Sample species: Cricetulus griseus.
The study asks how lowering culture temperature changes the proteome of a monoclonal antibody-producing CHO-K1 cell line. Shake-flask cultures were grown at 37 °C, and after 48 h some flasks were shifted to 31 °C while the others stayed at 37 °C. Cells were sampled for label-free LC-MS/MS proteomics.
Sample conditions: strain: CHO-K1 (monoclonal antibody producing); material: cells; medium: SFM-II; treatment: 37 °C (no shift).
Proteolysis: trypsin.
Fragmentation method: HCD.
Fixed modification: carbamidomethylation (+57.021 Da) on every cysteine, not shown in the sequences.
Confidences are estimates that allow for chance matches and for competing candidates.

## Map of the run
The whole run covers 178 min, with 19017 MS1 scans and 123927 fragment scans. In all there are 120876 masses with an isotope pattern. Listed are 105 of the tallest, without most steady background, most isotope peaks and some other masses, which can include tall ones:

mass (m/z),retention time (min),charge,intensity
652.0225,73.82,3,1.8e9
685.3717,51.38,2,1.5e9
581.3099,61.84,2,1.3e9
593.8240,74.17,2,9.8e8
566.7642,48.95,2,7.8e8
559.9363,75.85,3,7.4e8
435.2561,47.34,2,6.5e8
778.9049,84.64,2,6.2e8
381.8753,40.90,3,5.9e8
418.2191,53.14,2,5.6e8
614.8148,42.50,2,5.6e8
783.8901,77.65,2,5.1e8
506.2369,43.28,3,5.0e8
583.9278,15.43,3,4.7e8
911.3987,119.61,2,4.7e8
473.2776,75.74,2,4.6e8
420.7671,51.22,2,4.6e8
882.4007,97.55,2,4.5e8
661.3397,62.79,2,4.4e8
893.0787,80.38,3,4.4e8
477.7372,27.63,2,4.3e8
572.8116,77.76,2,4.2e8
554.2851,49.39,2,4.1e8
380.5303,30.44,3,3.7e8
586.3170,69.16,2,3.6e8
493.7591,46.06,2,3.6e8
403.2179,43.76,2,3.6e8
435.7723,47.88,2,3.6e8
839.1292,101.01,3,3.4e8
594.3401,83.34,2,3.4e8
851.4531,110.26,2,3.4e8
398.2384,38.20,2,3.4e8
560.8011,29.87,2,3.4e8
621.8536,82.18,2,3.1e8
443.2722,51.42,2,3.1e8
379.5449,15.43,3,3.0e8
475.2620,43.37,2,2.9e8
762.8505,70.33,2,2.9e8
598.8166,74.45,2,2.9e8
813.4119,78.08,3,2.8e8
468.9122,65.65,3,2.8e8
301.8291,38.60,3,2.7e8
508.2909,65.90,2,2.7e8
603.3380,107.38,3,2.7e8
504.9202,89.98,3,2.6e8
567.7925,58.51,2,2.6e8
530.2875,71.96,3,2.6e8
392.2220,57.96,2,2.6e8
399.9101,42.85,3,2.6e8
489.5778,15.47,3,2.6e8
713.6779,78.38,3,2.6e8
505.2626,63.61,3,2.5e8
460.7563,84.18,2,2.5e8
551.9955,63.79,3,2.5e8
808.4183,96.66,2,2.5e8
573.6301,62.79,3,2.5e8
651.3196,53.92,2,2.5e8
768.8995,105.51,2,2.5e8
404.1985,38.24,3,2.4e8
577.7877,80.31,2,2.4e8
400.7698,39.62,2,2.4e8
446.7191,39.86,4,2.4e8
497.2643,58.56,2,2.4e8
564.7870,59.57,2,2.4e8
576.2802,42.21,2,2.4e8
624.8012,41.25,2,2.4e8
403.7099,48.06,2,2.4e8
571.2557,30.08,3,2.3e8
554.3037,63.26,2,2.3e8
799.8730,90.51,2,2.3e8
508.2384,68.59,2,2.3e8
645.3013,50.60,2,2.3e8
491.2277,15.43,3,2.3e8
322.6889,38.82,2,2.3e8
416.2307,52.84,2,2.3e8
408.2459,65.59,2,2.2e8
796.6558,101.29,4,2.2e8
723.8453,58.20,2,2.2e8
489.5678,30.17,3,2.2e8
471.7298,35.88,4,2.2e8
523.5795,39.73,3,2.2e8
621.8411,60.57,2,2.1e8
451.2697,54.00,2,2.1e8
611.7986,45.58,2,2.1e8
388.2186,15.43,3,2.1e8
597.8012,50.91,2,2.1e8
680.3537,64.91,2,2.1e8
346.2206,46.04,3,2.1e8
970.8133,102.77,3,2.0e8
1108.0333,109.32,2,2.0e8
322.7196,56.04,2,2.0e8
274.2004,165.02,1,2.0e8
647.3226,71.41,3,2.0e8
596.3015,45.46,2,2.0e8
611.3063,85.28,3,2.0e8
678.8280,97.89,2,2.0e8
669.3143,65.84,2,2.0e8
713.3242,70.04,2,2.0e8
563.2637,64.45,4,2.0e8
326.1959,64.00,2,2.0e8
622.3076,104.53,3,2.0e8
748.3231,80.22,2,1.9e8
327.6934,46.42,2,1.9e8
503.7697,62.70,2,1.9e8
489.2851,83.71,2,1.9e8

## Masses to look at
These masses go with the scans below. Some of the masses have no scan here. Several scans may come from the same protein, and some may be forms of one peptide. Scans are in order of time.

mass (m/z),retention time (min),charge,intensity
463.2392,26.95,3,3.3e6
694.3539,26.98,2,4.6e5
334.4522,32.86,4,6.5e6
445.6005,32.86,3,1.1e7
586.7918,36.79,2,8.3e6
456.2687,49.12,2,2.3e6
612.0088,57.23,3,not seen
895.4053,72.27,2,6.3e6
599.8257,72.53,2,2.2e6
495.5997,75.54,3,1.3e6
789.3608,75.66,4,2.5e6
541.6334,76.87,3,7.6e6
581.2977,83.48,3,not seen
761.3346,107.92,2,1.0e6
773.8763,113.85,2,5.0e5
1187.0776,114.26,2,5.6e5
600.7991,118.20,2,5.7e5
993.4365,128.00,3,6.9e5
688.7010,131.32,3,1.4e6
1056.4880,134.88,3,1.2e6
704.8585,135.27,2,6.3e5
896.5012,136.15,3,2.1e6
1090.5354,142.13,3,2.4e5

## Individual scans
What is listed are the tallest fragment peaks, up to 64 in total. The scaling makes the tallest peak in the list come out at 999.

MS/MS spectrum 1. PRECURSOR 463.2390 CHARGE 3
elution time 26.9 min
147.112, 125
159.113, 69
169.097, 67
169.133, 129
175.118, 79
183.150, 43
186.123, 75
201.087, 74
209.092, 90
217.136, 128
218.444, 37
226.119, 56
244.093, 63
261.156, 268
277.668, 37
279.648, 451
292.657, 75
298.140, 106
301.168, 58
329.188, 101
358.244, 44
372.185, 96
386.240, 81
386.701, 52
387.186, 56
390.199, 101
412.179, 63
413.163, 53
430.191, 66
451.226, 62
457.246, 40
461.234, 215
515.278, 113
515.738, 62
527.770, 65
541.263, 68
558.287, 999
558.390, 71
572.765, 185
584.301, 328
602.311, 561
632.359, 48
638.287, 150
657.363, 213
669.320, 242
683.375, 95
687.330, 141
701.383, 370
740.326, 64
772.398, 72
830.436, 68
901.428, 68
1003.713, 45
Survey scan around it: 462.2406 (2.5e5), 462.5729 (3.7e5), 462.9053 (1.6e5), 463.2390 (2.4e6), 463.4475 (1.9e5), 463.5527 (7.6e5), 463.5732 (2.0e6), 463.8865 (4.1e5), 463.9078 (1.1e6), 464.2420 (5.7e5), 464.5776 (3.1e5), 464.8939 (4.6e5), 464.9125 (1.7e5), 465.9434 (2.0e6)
Fragment ions: y1 +K at 147.11 | y2 +N at 261.16 | y3 +E at 390.20 | y4 +A at 461.23 | y5 +P at 558.29 | y5++ at 279.65 | y6 +E at 687.33 | b4 at 386.24 | b5 +E at 515.28 | b6 +S at 602.31 | b7 +V at 701.38 | y3-H2O at 372.19 | y5-NH3 at 541.26 | y6-H2O at 669.32 | b6-H2O at 584.30 | b6-H2O++ at 292.66 | b7-H2O at 683.38 | a4 at 358.24 | int. PA at 169.10 | int. AE at 201.09 | int. EN at 244.09 | int. EPA at 298.14 | int. SAVE at 387.19 | int. PAEN at 412.18
Top hit: KSAVESVEPAENK (prob. 99%)
Source protein: Signal recognition particle 14 kDa protein (I79_010204, G3HHU4)

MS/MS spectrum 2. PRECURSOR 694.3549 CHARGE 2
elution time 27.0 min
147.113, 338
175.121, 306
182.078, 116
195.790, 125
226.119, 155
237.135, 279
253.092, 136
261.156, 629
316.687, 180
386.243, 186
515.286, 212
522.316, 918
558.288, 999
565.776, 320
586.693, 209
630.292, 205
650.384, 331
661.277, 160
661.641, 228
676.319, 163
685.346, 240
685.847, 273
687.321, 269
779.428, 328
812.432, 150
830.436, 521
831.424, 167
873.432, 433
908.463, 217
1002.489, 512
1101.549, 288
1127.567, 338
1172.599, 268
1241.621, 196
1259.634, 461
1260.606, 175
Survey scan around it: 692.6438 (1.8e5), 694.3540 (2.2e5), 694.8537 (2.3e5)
Same neutral mass as scan 1, in a different charge state and at about the same time. Shared peaks include scan 1's b4, b5, y1, y2, y5 and y6.
Fragment ions: y1 +K at 147.11 | y2 +N at 261.16 | y5 +PAE at 558.29 | y6 +E at 687.32 | y8 +SV at 873.43 | y9 +E at 1002.49 | y10 +V at 1101.55 | y11 +A at 1172.60 | y12 +S at 1259.63 | b4 at 386.24 | b5 +E at 515.29 | b8 +SVE at 830.44 | b11 +PAE at 1127.57 | b12 +N at 1241.62 | b8-H2O at 812.43 | precursor-H2O++ at 685.35 | precursor-NH3++ at 685.85
Top hit: KSAVESVEPAENK (prob. 99%)
Source protein: Signal recognition particle 14 kDa protein (I79_010204, G3HHU4)

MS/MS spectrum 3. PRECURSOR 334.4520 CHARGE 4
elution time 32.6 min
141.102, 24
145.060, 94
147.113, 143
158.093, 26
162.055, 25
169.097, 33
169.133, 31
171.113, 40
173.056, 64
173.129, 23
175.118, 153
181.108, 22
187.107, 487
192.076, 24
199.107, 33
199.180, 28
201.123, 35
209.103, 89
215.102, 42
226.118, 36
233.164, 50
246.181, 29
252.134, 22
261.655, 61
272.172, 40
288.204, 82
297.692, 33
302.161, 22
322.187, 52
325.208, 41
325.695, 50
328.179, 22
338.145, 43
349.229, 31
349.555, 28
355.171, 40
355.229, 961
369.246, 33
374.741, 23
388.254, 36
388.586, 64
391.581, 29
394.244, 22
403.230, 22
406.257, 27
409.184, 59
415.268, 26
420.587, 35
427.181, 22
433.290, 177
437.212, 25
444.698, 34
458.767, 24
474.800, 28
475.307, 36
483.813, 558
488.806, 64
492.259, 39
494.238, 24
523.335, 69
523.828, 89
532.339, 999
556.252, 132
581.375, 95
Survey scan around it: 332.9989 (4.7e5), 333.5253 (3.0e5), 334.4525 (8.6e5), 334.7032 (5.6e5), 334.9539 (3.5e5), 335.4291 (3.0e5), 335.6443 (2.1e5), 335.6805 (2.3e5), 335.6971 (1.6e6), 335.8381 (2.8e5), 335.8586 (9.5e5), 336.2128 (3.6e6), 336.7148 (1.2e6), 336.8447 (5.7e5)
Fragment ions: y1 +R at 175.12 | y2 +L at 288.20 | y5 +PPV at 581.38 | y6++ +R at 369.25 | y7++ +K at 433.29 | y8++ +T at 483.81 | y9++ +P at 532.34 | y9+++ at 355.23 | y10+++ +V at 388.25 | b2 +GD at 173.06 | y1-NH3 at 158.09 | y9-H2O++ at 523.34 | y9-NH3++ at 523.83 | a2 at 145.06 | int. PT-CO at 171.11 | int. DV-CO at 187.11 | int. PT at 199.11 | int. DV at 215.10
Top hit: GDVPTKRPPVLR (prob. 99%)
Source protein: 60S ribosomal protein L7a (Rpl7a, A0A8C2M728)

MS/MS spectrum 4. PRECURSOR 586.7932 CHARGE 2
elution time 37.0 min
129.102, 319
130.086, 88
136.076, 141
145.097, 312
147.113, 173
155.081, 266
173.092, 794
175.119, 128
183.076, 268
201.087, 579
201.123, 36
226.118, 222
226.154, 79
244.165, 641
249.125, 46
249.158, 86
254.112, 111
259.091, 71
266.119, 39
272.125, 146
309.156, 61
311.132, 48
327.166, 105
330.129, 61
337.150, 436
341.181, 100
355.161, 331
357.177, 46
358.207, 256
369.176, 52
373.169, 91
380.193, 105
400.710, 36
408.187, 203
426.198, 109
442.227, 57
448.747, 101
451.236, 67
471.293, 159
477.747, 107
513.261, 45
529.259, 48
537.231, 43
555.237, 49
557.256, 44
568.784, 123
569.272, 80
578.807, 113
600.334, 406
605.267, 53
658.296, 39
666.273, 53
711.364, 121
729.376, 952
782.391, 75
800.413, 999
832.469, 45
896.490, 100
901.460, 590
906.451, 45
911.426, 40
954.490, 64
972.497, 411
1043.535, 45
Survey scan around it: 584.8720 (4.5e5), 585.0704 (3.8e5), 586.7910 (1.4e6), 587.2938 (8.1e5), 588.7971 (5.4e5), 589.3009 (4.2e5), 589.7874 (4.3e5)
Fragment ions: y1 +K at 147.11 | y2 +P at 244.17 | y3 +N at 358.21 | y4 +L at 471.29 | y5 +E at 600.33 | y6 +E at 729.38 | y7 +A at 800.41 | y7++ at 400.71 | y8 +T at 901.46 | y8++ at 451.24 | y9 +A at 972.50 | y10 +A at 1043.54 | b2 +EA at 201.09 | b3 +A at 272.13 | b4 +T at 373.17 | y1-H2O at 129.10 | y1-NH3 at 130.09 | y2-H2O at 226.15 | y3-NH3 at 341.18 | y6-H2O at 711.36 | y8-H2O++ at 442.23 | y9-H2O at 954.49 | y9-H2O++ at 477.75 | y10-H2O++ at 513.26 | b2-H2O at 183.08 | b3-H2O at 254.11 | b4-H2O at 355.16 | b5-H2O at 426.20 | b6-H2O at 555.24 | a2 at 173.09 | int. EE at 259.09 | int. AEE at 330.13 | int. ELN at 357.18
Top hit: EAATAEELNPK (prob. 99%)
Source protein: Nucleosome assembly protein 1-like 4 (Nap1l4, A0A8C2MEZ2)

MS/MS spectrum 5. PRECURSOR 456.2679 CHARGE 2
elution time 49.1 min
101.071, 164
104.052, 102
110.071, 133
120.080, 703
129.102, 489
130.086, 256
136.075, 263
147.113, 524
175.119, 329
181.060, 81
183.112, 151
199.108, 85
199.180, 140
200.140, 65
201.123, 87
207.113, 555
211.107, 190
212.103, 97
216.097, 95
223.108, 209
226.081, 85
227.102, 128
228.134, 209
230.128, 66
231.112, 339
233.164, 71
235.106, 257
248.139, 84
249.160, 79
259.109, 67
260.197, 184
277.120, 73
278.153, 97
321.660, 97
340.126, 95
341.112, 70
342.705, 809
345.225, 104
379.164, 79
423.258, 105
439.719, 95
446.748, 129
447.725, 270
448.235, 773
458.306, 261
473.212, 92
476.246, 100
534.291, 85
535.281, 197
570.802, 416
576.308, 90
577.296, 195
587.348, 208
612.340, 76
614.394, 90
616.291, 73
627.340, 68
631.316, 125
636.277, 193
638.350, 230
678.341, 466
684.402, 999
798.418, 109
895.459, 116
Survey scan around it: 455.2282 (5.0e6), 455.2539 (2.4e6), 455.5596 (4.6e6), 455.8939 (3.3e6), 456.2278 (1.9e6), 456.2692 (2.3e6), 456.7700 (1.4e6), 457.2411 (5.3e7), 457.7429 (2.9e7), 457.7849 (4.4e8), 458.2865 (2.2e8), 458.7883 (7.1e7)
Fragment ions: y1 +R at 175.12 | y3 +VA at 345.23 | y4 +I at 458.31 | y5 +E at 587.35 | y6 +P at 684.40 | y6++ at 342.71 | b2 +LN at 228.13 | b2-NH3 at 211.11 | a2 at 200.14
Top hit: LNPEIVAR (prob. 99%)
Source protein: Large ribosomal subunit protein bL9m (Mrpl9, A0A8C2MID4)

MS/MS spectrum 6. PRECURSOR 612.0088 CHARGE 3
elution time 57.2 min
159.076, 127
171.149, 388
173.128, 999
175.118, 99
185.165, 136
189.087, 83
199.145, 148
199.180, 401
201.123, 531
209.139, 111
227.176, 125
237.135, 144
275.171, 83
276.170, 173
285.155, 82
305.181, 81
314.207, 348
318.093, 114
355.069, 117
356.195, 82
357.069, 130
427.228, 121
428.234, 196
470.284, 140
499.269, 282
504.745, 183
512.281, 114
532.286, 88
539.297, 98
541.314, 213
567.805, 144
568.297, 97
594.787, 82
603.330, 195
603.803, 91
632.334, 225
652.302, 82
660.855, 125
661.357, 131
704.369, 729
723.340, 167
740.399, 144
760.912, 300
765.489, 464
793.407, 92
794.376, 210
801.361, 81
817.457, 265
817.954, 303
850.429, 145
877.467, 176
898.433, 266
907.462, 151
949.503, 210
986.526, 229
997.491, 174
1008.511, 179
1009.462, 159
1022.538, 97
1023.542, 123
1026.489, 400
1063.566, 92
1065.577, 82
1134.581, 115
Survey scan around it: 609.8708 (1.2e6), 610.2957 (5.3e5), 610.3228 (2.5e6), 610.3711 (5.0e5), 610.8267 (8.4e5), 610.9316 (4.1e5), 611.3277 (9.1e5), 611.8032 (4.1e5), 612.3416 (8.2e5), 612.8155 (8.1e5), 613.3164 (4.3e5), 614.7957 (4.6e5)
Fragment ions: y7 at 740.40 | y8 +H at 877.47 | y10 +SV at 1063.57 | y10++ at 532.29 | y11++ +A at 567.81 | y13++ +SV at 660.86 | y14++ +S at 704.37 | y15++ +I at 760.91 | y16++ +L at 817.46 | b2 +SI at 201.12 | b3 +L at 314.21 | a2 at 173.13 | int. NGL at 285.16 | int. ANGL at 356.20 | y13++ iso1 at 661.36 | y16++ iso1 at 817.95
Top hit: SILISSVASVHHANGLTK (prob. 90%)
Source protein: Cullin-4B (A0A8C2LCL8)

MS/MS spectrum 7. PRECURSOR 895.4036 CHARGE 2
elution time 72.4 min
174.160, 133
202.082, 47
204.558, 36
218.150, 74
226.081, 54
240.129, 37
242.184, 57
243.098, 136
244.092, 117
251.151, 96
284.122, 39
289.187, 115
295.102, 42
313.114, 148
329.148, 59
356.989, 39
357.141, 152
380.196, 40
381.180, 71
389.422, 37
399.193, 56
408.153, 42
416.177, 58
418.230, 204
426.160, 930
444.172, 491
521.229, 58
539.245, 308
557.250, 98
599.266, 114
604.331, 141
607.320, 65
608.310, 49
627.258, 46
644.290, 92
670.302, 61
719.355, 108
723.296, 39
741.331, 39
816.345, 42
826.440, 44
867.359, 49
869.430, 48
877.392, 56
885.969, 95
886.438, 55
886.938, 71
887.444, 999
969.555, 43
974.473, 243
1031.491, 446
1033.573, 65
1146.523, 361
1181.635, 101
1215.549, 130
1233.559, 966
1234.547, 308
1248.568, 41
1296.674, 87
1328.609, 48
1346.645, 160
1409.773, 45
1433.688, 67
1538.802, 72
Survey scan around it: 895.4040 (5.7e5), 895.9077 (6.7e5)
Fragment ions: y2 +AK at 218.15 | y3 +A at 289.19 | y4 +E at 418.23 | y6 +SV at 604.33 | y7 +D at 719.36 | y9 +PA at 887.44 | y10 +S at 974.47 | y11 +G at 1031.49 | y12 +D at 1146.52 | y13 +S at 1233.56 | y14 +L at 1346.65 | y15 +S at 1433.69 | b2 +[Acetyl]-AE at 243.10 | b3 +N at 357.14 | b4 +S at 444.17 | b5 +L at 557.25 | b6 +S at 644.29 | b8 +DG at 816.35 | y9-H2O at 869.43 | y13-H2O at 1215.55 | b4-H2O at 426.16 | b5-H2O at 539.25 | b6-NH3 at 627.26 | a3 at 329.15 | a4 at 416.18 | int. NS at 202.08 | int. EN-H2O at 226.08 | int. EN at 244.09 | int. PAD at 284.12 | int. PADSVE at 599.27
Top hit: [Acetyl]-AENSLSDGSPADSVEAAK (prob. 99%)
Source protein: Nucleosome assembly protein 1-like 4 (Nap1l4, A0A8C2MEZ2)

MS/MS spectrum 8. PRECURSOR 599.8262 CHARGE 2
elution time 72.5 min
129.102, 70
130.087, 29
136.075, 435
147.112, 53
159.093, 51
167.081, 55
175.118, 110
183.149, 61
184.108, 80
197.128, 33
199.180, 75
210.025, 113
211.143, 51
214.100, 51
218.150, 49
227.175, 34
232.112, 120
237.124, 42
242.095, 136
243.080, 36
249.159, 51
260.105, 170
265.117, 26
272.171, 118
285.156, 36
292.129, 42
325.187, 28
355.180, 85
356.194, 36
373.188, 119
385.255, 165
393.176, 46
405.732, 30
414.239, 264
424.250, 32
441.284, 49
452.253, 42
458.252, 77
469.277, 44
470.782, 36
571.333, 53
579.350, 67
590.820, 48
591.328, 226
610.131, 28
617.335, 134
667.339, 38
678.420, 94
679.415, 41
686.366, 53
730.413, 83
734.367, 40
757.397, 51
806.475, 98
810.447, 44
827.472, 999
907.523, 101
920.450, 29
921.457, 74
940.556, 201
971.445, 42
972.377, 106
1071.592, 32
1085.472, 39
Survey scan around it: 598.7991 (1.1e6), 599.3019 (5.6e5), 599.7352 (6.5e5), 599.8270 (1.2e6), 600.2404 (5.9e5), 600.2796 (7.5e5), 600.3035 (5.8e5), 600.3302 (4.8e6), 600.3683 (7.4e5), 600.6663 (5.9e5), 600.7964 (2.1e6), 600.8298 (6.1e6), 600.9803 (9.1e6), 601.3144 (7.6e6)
Fragment ions: y1 +K at 147.11 | y2 +A at 218.15 | y5 +TFL at 579.35 | y6 +V at 678.42 | y7 +Q at 806.48 | y8 +T at 907.52 | b3 +GAY at 292.13 | b4 +T at 393.18 | y1-H2O at 129.10 | y1-NH3 at 130.09 | precursor-H2O++ at 590.82 | immonium Y at 136.08
Top hit: GAYTQVTFLAK (prob. 99%)
Source protein: Lysosomal alpha-glucosidase (A0A8C2QK49)

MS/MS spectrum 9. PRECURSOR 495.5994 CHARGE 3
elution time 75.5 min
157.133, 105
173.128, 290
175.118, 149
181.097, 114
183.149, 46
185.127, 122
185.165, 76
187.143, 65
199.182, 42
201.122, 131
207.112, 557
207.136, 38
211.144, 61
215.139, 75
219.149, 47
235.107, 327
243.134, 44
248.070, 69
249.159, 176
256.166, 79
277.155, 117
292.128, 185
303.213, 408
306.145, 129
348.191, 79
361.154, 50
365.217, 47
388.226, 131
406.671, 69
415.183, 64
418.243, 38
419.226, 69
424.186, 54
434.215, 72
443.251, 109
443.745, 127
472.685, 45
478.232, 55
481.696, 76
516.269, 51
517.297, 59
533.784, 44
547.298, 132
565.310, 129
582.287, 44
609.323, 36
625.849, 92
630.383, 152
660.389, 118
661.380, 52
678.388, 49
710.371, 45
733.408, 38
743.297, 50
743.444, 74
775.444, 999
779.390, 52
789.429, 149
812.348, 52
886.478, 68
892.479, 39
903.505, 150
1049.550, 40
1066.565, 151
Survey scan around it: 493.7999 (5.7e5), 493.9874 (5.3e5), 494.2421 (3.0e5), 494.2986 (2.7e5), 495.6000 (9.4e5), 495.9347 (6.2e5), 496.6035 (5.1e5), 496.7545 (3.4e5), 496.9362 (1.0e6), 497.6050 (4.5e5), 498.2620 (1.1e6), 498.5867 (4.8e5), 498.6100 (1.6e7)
Fragment ions: y1 +R at 175.12 | y2 +K at 303.21 | y3 +D at 418.24 | y4 +F at 565.31 | y5 +L at 678.39 | y6 +P at 775.44 | y6++ at 388.23 | y7 +Q at 903.51 | y8 +Y at 1066.57 | y8++ at 533.78 | y10++ +AL at 625.85 | b2 +YA at 235.11 | b3 +A at 306.15 | b4 +L at 419.23 | b5 +Y at 582.29 | y4-H2O at 547.30 | y5-H2O at 660.39 | y7-NH3 at 886.48 | y7-H2O++ at 443.25 | y7-NH3++ at 443.75 | b9-H2O at 1049.55 | a2 at 207.11 | int. AL-CO at 157.13 | int. PL-CO at 183.15 | int. AL at 185.13 | int. PL at 211.14 | int. LY-CO at 249.16 | int. AAL at 256.17 | int. LY at 277.16 | int. YQ at 292.13 | int. ALY at 348.19
Top hit: YAALYQPLFDKR (prob. 99%)
Source protein: Nucleosome assembly protein 1-like 4 (Nap1l4, A0A8C2MEZ2)

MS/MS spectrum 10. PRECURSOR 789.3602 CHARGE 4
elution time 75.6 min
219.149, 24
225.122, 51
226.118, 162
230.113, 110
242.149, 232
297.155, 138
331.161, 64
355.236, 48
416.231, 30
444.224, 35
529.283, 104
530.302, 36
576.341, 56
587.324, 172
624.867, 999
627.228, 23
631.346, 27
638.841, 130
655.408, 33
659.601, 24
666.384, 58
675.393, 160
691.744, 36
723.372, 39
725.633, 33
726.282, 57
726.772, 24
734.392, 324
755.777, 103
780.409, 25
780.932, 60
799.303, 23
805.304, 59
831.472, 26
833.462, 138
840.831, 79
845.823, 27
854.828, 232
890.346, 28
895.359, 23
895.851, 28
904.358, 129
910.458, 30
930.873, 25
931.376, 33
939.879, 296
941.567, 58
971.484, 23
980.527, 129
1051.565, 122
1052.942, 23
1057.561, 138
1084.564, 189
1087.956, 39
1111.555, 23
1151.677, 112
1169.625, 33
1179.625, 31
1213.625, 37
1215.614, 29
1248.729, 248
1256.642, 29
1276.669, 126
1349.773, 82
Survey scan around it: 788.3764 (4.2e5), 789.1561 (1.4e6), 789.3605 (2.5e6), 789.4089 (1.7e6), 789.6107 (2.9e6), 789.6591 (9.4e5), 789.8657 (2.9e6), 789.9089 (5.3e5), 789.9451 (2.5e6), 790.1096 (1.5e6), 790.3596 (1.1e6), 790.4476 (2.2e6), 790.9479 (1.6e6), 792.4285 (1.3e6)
Fragment ions: y4 at 530.30 | y5 +G at 587.32 | y6 +F at 734.39 | y7 +V at 833.46 | y8 +F at 980.53 | y9 +A at 1051.57 | y10 +Q at 1179.63 | y11 +P at 1276.67 | y11++ at 638.84 | b13++ at 726.28 | b15++ +EQ at 854.83 | b16++ +V at 904.36 | b17++ +A at 939.88 | b20++ +PQA at 1087.96 | b20+++ at 725.63 | b15-H2O++ at 845.82 | b16-H2O++ at 895.36 | b16-NH3++ at 895.85 | b17-H2O++ at 930.87 | int. APQ at 297.16 | int. PQAF at 444.22 | b17-H2O++ iso1 at 931.38
Top hit: TPHGTSEEGHCEEEQVAPQAFVFGQNLR (prob. 90%)
Source protein: Ran-binding protein 3 (Ranbp3, A0A8C2MWX0)
Probably mixed in: TQTPPLGQTPQLGLK [z=2] - b2 at 230.11 | b3 at 331.16 | y6 at 655.41 | y11 at 1151.68 | y12 at 1248.73 | y13 at 1349.77

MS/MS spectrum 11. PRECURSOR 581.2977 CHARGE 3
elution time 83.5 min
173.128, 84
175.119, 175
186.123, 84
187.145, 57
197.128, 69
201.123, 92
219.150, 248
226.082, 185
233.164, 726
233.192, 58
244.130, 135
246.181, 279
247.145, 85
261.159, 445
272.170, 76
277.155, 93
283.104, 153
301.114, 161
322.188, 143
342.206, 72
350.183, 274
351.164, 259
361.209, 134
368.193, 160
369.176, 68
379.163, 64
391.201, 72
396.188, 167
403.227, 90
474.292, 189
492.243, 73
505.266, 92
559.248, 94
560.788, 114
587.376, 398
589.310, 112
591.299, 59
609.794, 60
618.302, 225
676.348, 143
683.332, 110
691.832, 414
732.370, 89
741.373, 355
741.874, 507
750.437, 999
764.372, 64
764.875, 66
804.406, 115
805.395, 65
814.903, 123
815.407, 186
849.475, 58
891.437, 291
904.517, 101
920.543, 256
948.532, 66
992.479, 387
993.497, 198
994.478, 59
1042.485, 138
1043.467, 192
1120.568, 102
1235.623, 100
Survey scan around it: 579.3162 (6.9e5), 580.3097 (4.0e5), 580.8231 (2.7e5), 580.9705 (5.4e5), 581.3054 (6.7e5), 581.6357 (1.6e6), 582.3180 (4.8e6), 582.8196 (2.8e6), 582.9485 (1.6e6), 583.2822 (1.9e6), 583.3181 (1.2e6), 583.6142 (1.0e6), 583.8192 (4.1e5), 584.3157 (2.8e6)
Fragment ions: y1 +R at 175.12 | y3 +VE at 403.23 | y4 +W at 589.31 | y5 +S at 676.35 | y6 +Q at 804.41 | y7 +S at 891.44 | y8 +T at 992.48 | y9 +K at 1120.57 | y9++ at 560.79 | y10 +D at 1235.62 | y10++ at 618.30 | y11++ +F at 691.83 | y12++ +V at 741.37 | y13++ +F at 814.90 | b2 +LF at 261.16 | y10-NH3++ at 609.79 | y11-NH3++ at 683.33 | y12-H2O++ at 732.37 | a2 at 233.16 | int. FDK at 391.20 | int. FDKT at 492.24 | y12++ iso1 at 741.87 | y13++ iso1 at 815.41
Top hit: LFVFDKTSQSWVER (prob. 99%)
Source protein: Ran-binding protein 3 (Ranbp3, A0A8C2MWX0)

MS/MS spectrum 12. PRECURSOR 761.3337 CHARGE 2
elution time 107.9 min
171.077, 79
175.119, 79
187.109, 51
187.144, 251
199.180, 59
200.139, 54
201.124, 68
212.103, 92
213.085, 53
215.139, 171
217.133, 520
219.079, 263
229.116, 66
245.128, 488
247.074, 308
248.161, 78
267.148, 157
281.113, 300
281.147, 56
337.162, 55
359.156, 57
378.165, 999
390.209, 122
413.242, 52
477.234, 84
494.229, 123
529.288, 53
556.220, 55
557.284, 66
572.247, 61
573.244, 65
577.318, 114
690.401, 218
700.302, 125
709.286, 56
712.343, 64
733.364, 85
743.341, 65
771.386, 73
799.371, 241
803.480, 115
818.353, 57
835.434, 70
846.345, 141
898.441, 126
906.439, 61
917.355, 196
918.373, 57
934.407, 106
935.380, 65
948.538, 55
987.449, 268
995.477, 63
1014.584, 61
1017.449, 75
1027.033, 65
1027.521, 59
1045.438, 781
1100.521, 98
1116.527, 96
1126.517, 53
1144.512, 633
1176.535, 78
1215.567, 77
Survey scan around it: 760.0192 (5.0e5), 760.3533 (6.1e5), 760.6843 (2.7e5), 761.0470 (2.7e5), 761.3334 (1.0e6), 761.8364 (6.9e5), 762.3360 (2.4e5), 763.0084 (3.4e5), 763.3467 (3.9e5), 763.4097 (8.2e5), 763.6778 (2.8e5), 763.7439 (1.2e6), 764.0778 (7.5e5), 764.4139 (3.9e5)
Fragment ions: y2 +FD at 281.11 | y3 +P at 378.17 | y4 +V at 477.23 | y10 at 1176.54 | b2 +DM at 247.07 | b6 at 709.29 | b7 +H at 846.35 | b9 +AQ at 1045.44 | b10 +V at 1144.51 | a2 at 219.08 | a7 at 818.35 | a9 at 1017.45 | int. HAQ at 337.16
Top hit: DMVSEFHAQVPFD (prob. 99%)
Source protein: Lysosomal alpha-glucosidase (A0A8C2QK49)

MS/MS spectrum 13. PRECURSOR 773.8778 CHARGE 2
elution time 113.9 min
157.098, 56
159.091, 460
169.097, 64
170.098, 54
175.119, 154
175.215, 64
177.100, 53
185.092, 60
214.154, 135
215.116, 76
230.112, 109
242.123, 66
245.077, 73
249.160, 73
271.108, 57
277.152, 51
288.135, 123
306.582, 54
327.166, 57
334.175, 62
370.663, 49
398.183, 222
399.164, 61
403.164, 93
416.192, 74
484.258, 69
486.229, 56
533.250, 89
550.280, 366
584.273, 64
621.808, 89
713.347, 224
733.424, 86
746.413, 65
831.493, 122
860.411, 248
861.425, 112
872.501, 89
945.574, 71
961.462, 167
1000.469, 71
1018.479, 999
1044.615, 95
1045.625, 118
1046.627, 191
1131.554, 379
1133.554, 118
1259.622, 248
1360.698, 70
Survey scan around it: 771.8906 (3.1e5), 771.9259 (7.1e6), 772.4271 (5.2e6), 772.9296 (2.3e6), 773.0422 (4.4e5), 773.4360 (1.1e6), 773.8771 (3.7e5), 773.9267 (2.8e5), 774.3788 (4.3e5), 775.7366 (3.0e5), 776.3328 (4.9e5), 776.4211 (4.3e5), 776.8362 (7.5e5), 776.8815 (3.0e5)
Fragment ions: y1 +R at 175.12 | y4 +PFM at 550.28 | y5 +Y at 713.35 | y6 +F at 860.41 | y7 +T at 961.46 | y8 +G at 1018.48 | y9 +L at 1131.55 | y10 +Q at 1259.62 | b2 +WT at 288.14 | b3 +Q at 416.19 | y4-NH3 at 533.25 | y8-H2O at 1000.47 | b3-H2O at 398.18 | b3-NH3 at 399.16 | int. TQ at 230.11 | immonium W at 159.09
Top hit: WTQLGTFYPFMR (prob. 99%)
Source protein: Lysosomal alpha-glucosidase (A0A8C2QK49)

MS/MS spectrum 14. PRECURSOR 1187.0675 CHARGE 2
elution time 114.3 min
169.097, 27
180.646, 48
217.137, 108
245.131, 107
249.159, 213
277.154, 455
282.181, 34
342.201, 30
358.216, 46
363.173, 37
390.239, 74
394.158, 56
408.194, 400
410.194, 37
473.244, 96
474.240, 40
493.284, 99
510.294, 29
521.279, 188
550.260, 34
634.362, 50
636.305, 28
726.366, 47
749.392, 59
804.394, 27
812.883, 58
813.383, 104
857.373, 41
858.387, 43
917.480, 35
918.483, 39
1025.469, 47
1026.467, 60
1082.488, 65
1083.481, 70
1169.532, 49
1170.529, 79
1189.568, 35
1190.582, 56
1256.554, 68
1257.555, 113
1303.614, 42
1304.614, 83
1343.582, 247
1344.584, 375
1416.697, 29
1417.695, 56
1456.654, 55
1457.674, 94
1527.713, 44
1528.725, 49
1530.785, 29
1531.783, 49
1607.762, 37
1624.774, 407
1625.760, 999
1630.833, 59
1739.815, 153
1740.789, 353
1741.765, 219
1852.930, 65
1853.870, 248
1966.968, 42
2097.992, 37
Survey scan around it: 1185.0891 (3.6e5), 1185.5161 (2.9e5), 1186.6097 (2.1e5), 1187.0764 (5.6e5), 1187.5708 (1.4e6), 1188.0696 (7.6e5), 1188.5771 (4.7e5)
Fragment ions: y3 +PYD at 394.16 | y4 +R at 550.26 | y7 +GSY at 857.37 | y9 +PA at 1025.47 | y10 +G at 1082.49 | y11 +S at 1169.53 | y12 +S at 1256.55 | y13 +S at 1343.58 | y14 +I at 1456.65 | y15 +A at 1527.71 | y16 +P at 1624.77 | y16++ at 812.88 | b2 +YI at 277.15 | b3 +M at 408.19 | b4 +I at 521.28 | b5 +L at 634.36 | b6 +D at 749.39 | b8 +PA at 917.48 | a2 at 249.16 | a4 at 493.28 | int. PAI at 282.18 | int. ILD at 342.20 | int. IMI at 358.22 | int. MILD at 473.24 | y16++ iso1 at 813.38 | b8 iso1 at 918.48 | y9 iso1 at 1026.47 | y13 iso1 at 1344.58 | y15 iso1 at 1528.73
Top hit: YIMILDPAISSSGPAGSYRPYD (prob. 99%)
Source protein: Lysosomal alpha-glucosidase (A0A8C2QK49)

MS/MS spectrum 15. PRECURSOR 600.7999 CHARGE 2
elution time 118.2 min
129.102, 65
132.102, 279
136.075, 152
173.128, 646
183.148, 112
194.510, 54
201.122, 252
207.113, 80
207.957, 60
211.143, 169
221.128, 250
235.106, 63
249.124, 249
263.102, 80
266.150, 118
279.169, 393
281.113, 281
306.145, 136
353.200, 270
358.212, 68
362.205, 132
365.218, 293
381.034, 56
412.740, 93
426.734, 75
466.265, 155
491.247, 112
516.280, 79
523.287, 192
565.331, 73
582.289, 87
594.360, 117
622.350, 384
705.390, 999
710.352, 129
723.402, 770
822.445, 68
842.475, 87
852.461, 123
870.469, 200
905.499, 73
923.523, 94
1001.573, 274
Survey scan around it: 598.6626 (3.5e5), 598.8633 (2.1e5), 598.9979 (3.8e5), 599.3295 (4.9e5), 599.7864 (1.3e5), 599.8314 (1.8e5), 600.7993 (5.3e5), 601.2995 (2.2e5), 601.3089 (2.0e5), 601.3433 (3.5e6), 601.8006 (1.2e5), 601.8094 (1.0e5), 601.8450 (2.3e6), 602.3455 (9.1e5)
Compared with scan 9, this peptide measures about 284.19 Da lighter. The peaks in common include scan 9's b2, b3 and b5. Moved by the same mass: that scan's y4 to 281.11 (y2 here), y6 to 491.25 (y4 here).
Fragment ions: y2 +FD at 281.11 | y4 +PL at 491.25 | b2 +YA at 235.11 | b3 +A at 306.15 | b5 +LY at 582.29 | b6 +Q at 710.35 | y2-H2O at 263.10 | a2 at 207.11 | immonium Y at 136.08
Top hit: YAALYQPLFD (prob. 80%)
Source protein: Nucleosome assembly protein 1-like 4 (Nap1l4, A0A8C2MEZ2), if the peptide is right

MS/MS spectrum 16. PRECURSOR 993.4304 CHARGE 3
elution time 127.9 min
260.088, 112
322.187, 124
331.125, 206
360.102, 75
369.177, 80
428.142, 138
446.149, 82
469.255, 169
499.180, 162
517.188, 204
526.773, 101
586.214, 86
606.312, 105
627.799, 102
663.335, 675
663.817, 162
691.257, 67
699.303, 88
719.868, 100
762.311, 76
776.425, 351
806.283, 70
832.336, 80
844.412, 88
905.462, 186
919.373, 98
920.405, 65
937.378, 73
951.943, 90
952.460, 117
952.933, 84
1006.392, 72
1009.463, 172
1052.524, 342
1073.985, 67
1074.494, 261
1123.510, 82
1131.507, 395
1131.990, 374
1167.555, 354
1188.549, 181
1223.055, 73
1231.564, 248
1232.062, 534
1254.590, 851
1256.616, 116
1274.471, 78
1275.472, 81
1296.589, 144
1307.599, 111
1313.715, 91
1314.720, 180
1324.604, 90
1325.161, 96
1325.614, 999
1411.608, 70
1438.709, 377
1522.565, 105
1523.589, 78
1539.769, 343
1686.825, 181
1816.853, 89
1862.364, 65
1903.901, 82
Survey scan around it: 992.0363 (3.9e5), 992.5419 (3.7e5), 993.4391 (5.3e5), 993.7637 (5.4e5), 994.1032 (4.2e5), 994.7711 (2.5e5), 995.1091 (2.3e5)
Fragment ions: y2 +FR at 322.19 | y3 +F at 469.26 | y4 +H at 606.31 | y5 +G at 663.34 | y6 +I at 776.43 | y7 +E at 905.46 | y8 +F at 1052.52 | y8++ at 526.77 | y9 +D at 1167.56 | y10 +S at 1254.59 | y10++ at 627.80 | y11 +A at 1325.61 | y12 +L at 1438.71 | y12++ at 719.87 | y13 +T at 1539.77 | y14 +F at 1686.83 | y16++ +SE at 951.94 | y17++ +D at 1009.46 | y18++ +E at 1073.99 | y19++ +D at 1131.51 | y21++ +SL at 1231.56 | y23++ +GE at 1324.60 | b4 at 331.13 | b6 +GE at 517.19 | b9 +SLD at 832.34 | y11-H2O at 1307.60 | y21-NH3++ at 1223.06 | b6-H2O at 499.18 | b7-H2O at 586.21 | b8-H2O at 699.30 | b13-H2O at 1274.47 | b15-H2O at 1522.57 | int. SGD at 260.09 | int. DED at 360.10 | y21++ iso1 at 1232.06 | b13-H2O iso1 at 1275.47
Top hit: ASGDGESLDEDSEFTLASDFEIGHFFR (prob. 99%)
Source protein: Nucleosome assembly protein 1-like 4 (Nap1l4, A0A8C2MEZ2)

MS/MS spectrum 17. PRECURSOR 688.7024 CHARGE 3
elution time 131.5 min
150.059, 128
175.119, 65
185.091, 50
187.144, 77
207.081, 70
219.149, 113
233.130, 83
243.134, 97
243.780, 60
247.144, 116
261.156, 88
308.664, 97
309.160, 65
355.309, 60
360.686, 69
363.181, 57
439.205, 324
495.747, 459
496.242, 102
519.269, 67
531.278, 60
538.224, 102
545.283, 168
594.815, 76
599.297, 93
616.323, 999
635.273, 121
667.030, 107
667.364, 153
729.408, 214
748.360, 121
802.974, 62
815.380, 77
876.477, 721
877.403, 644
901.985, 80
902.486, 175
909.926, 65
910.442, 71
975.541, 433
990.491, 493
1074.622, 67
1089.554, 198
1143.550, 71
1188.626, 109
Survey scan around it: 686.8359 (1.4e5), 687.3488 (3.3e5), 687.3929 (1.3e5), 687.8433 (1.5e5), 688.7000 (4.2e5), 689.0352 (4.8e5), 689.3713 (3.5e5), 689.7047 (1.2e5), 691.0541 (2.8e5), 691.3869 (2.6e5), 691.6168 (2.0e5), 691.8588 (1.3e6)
Fragment ions: y1 +R at 175.12 | y4 +ALC at 519.27 | y5 +P at 616.32 | y5++ at 308.66 | y6 +L at 729.41 | y7 +F at 876.48 | y8 +V at 975.54 | b5 at 538.22 | b6 +P at 635.27 | b7 +I at 748.36 | b8 +E at 877.40 | b8++ at 439.21 | b9 +L at 990.49 | b9++ at 495.75 | b10 +V at 1089.55 | b10++ at 545.28 | b11 +V at 1188.63 | b11++ at 594.82 | y5-NH3 at 599.30 | int. VF-CO at 219.15 | int. IE at 243.13 | int. VF at 247.14
Top hit: AHDVDPIELVVFLPALCR (prob. 99%)
Source protein: 60S ribosomal protein L7a (Rpl7a, A0A8C2M728)

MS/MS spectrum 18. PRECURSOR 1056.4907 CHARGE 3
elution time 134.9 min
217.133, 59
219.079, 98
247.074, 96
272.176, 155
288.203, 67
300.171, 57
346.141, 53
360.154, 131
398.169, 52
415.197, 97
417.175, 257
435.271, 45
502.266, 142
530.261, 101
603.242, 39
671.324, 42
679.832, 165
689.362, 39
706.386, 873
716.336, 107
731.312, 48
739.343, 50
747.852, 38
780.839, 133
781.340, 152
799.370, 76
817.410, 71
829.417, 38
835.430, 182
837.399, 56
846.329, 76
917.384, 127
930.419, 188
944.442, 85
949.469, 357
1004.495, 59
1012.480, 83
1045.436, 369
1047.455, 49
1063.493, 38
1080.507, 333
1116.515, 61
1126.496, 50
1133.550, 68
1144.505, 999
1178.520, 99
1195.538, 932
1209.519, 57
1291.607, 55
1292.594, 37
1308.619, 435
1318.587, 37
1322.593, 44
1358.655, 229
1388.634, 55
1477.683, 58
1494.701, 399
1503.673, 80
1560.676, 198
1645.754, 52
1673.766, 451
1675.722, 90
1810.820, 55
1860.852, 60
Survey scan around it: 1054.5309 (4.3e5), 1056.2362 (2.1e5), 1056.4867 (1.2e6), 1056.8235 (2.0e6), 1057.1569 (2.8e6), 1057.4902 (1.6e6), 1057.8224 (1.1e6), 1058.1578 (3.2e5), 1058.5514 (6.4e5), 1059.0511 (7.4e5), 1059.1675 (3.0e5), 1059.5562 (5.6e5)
Relative to scan 12, the neutral mass is about 1645.80 Da heavier. The peaks in common include that scan's b2, b9 and b10.
Fragment ions: y2 +IR at 288.20 | y3 +F at 435.27 | y6 +PSS at 706.39 | y7 +E at 835.43 | y8 +N at 949.47 | y9 +M at 1080.51 | y10 +D at 1195.54 | y11 +I at 1308.62 | y12 +W at 1494.70 | y12++ at 747.85 | y17++ at 1012.48 | b2 +DM at 247.07 | b3 +V at 346.14 | b8 at 917.38 | b9 +Q at 1045.44 | b10 +V at 1144.51 | b12 +PF at 1388.63 | b14 +DG at 1560.68 | b14++ at 780.84 | b15 +I at 1673.77 | b16++ +W at 930.42 | y6-NH3 at 689.36 | y7-H2O at 817.41 | y9-NH3 at 1063.49 | y10-NH3 at 1178.52 | y11-NH3 at 1291.61 | y12-NH3 at 1477.68 | y12-NH3++ at 739.34 | b10-H2O at 1126.50 | a2 at 219.08 | a10 at 1116.52 | a15 at 1645.75 | int. IW-CO at 272.18 | int. IW at 300.17 | int. PFD at 360.15 | int. WID at 415.20 | int. PFDG at 417.18 | int. PFDGI at 530.26 | int. PFDGIW at 716.34 | b14++ iso1 at 781.34
Top hit: DMVSEFHAQVPFDGIWIDMNEPSSFIR (prob. 99%)
Source protein: Lysosomal alpha-glucosidase (A0A8C2QK49)

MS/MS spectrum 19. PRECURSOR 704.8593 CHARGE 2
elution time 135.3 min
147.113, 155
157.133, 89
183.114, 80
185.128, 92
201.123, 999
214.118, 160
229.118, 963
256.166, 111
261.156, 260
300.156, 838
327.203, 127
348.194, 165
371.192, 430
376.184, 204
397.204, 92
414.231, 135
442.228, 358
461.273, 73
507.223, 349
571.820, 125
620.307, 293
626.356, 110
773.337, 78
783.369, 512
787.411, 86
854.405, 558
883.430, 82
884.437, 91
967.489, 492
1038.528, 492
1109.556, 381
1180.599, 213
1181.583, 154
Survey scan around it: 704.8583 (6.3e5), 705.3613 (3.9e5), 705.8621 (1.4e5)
Fragment ions: y1 +K at 147.11 | y2 +N at 261.16 | y3 +D at 376.18 | y4 +M at 507.22 | y5 +I at 620.31 | y6 +Y at 783.37 | y7 +A at 854.41 | y8 +L at 967.49 | y9 +A at 1038.53 | y10 +A at 1109.56 | y11 +A at 1180.60 | b2 +DL at 229.12 | b3 +A at 300.16 | b4 +A at 371.19 | b5 +A at 442.23 | b7 +LA at 626.36 | a2 at 201.12 | a5 at 414.23 | int. LA-CO at 157.13 | int. LA at 185.13 | int. AAA at 214.12 | int. LAA at 256.17 | int. LAAA at 327.20 | int. LAY at 348.19 | int. LAYI at 461.27
Top hit: DLAAALAYIMDNK (prob. 99%)
Source protein: Helicase-like transcription factor (Hltf, A0A8C2LVD8)

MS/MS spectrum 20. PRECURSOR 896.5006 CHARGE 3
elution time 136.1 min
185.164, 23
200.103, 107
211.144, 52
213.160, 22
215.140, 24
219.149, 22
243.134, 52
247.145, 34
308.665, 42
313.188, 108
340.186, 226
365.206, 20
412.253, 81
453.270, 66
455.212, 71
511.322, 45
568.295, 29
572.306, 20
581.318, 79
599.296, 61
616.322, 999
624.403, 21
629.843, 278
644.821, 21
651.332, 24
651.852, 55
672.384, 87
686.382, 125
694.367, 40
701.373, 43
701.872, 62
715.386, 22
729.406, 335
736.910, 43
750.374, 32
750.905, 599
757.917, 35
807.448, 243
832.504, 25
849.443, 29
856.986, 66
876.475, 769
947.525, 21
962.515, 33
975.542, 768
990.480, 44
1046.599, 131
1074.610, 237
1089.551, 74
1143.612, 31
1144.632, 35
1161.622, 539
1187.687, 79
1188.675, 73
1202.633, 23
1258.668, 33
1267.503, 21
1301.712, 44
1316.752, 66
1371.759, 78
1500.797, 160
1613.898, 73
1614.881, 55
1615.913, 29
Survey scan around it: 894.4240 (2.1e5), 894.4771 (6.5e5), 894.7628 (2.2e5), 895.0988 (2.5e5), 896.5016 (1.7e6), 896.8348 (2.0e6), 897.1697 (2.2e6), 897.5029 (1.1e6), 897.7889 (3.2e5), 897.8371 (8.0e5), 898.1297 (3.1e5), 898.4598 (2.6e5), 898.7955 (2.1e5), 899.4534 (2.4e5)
Compared with scan 17, the neutral mass is about 623.39 Da heavier. The peaks in common include scan 17's y5, y5++, y6, y7 and y8. Moved by the same mass, divided by the ion's charge: that scan's b5 to 1161.62 (b11 here), b6 to 1258.67 (b12 here), b7 to 1371.76 (b13 here), b8 to 1500.80 (b14 here), b8++ to 750.91 (b14++ here).
Fragment ions: y5 at 616.32 | y5++ at 308.67 | y6 +L at 729.41 | y6++ at 365.21 | y7 +F at 876.48 | y8 +V at 975.54 | y9 +V at 1074.61 | y10 +L at 1187.69 | y11 +E at 1316.75 | b2 +AQ at 200.10 | b3 +L at 313.19 | b4 +V at 412.25 | b5 +V at 511.32 | b6 +I at 624.40 | b8 +AH at 832.50 | b9 +D at 947.53 | b10 +V at 1046.60 | b11 +D at 1161.62 | b11++ at 581.32 | b12 +P at 1258.67 | b12++ at 629.84 | b13 +I at 1371.76 | b13++ at 686.38 | b14 +E at 1500.80 | b14++ at 750.91 | b15 +L at 1613.90 | b15++ at 807.45 | b16++ +V at 856.99 | y5-NH3 at 599.30 | b11-H2O at 1143.61 | b11-H2O++ at 572.31 | int. LV-CO at 185.16 | int. PI at 211.14 | int. LV at 213.16 | int. IE-CO at 215.14 | int. VF-CO at 219.15 | int. IE at 243.13 | int. VF at 247.15 | int. PIE at 340.19 | int. PIEL at 453.27 | int. DPIE at 455.21
Top hit: AQLVVIAHDVDPIELVVFLPALCR (prob. 99%)
Source protein: 60S ribosomal protein L7a (Rpl7a, A0A8C2M728)

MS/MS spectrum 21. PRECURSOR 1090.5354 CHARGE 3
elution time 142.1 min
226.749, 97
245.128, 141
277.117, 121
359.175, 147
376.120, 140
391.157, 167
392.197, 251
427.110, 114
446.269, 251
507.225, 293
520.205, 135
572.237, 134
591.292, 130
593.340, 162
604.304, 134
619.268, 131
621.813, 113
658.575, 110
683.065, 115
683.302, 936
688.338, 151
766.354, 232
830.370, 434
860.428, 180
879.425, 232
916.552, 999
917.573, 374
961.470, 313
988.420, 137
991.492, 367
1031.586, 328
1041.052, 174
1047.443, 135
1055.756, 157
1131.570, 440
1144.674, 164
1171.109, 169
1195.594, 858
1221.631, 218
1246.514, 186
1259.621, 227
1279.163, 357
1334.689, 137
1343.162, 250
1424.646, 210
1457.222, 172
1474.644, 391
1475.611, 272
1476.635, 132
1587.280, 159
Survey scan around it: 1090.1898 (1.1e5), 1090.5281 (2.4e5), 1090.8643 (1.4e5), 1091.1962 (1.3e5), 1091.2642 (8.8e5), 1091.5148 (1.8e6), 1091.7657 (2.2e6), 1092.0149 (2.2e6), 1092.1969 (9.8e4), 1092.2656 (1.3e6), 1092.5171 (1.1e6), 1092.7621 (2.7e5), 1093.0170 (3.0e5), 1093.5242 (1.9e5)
Fragment ions: y4 at 446.27 | y5 +F at 593.34 | y8 +PIL at 916.55 | y9 +D at 1031.59 | y10 +L at 1144.67 | y21++ at 1195.59 | b2 +FE at 277.12 | b6 at 766.35 | b7 +I at 879.43 | int. EFQD at 520.21 | int. PPDDF at 572.24
Top hit: FEFQDVIPPDDFLTSDEELDPILFGTLR at M+1 (prob. 90%)
Source protein: Helicase-like transcription factor (Hltf, A0A8C2LVD8)

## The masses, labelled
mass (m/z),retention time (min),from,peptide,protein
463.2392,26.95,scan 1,KSAVESVEPAENK,Signal recognition particle 14 kDa protein (G3HHU4)
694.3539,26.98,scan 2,KSAVESVEPAENK,Signal recognition particle 14 kDa protein (G3HHU4)
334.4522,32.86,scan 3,GDVPTKRPPVLR,Rpl7a
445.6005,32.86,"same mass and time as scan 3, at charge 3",GDVPTKRPPVLR,Rpl7a
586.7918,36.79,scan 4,EAATAEELNPK,Nap1l4
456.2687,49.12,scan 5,LNPEIVAR,Mrpl9
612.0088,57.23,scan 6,SILISSVASVHHANGLTK,Cullin-4B (A0A8C2LCL8)
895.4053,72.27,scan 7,[Acetyl]-AENSLSDGSPADSVEAAK,Nap1l4
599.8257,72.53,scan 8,GAYTQVTFLAK,Lysosomal alpha-glucosidase (A0A8C2QK49)
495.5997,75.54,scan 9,YAALYQPLFDKR,Nap1l4
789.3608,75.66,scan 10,TPHGTSEEGHCEEEQVAPQAFVFGQNLR,Ranbp3
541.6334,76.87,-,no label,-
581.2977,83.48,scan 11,LFVFDKTSQSWVER,Ranbp3
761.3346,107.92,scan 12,DMVSEFHAQVPFD,Lysosomal alpha-glucosidase (A0A8C2QK49)
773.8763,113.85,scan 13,WTQLGTFYPFMR,Lysosomal alpha-glucosidase (A0A8C2QK49)
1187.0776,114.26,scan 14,YIMILDPAISSSGPAGSYRPYD,Lysosomal alpha-glucosidase (A0A8C2QK49)
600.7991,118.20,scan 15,YAALYQPLFD (uncertain),"Nap1l4, if the peptide is right"
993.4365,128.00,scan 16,ASGDGESLDEDSEFTLASDFEIGHFFR,Nap1l4
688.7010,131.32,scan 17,AHDVDPIELVVFLPALCR,Rpl7a
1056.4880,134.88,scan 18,DMVSEFHAQVPFDGIWIDMNEPSSFIR,Lysosomal alpha-glucosidase (A0A8C2QK49)
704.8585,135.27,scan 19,DLAAALAYIMDNK,Hltf
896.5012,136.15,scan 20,AQLVVIAHDVDPIELVVFLPALCR,Rpl7a
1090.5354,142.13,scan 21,FEFQDVIPPDDFLTSDEELDPILFGTLR at M+1,Hltf

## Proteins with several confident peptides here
- Scans 3, 17 and 20: 3 peptides of 60S ribosomal protein L7a (Rpl7a, A0A8C2M728). These scans cover residues 126-137 and 152-175 of its 266 residues.
- Scans 4, 7, 9 and 16: 4 peptides of Nucleosome assembly protein 1-like 4 (Nap1l4, A0A8C2MEZ2). These scans cover residues 2-19, 95-106, 147-157 and 298-324 of its 386 residues. Scan 15 may belong here too.
- Scans 8, 12, 13, 14 and 18: 5 peptides of Lysosomal alpha-glucosidase (A0A8C2QK49). These scans cover residues 434-455, 497-523, 657-668 and 870-880 of its 951 residues.
- Scans 10 and 11: 2 peptides of Ran-binding protein 3 (Ranbp3, A0A8C2MWX0). These scans cover residues 232-259 and 399-412 of its 558 residues.
- Scans 19 and 21: 2 peptides of Helicase-like transcription factor (Hltf, A0A8C2LVD8). These scans cover residues 37-64 and 114-126 of its 1006 residues.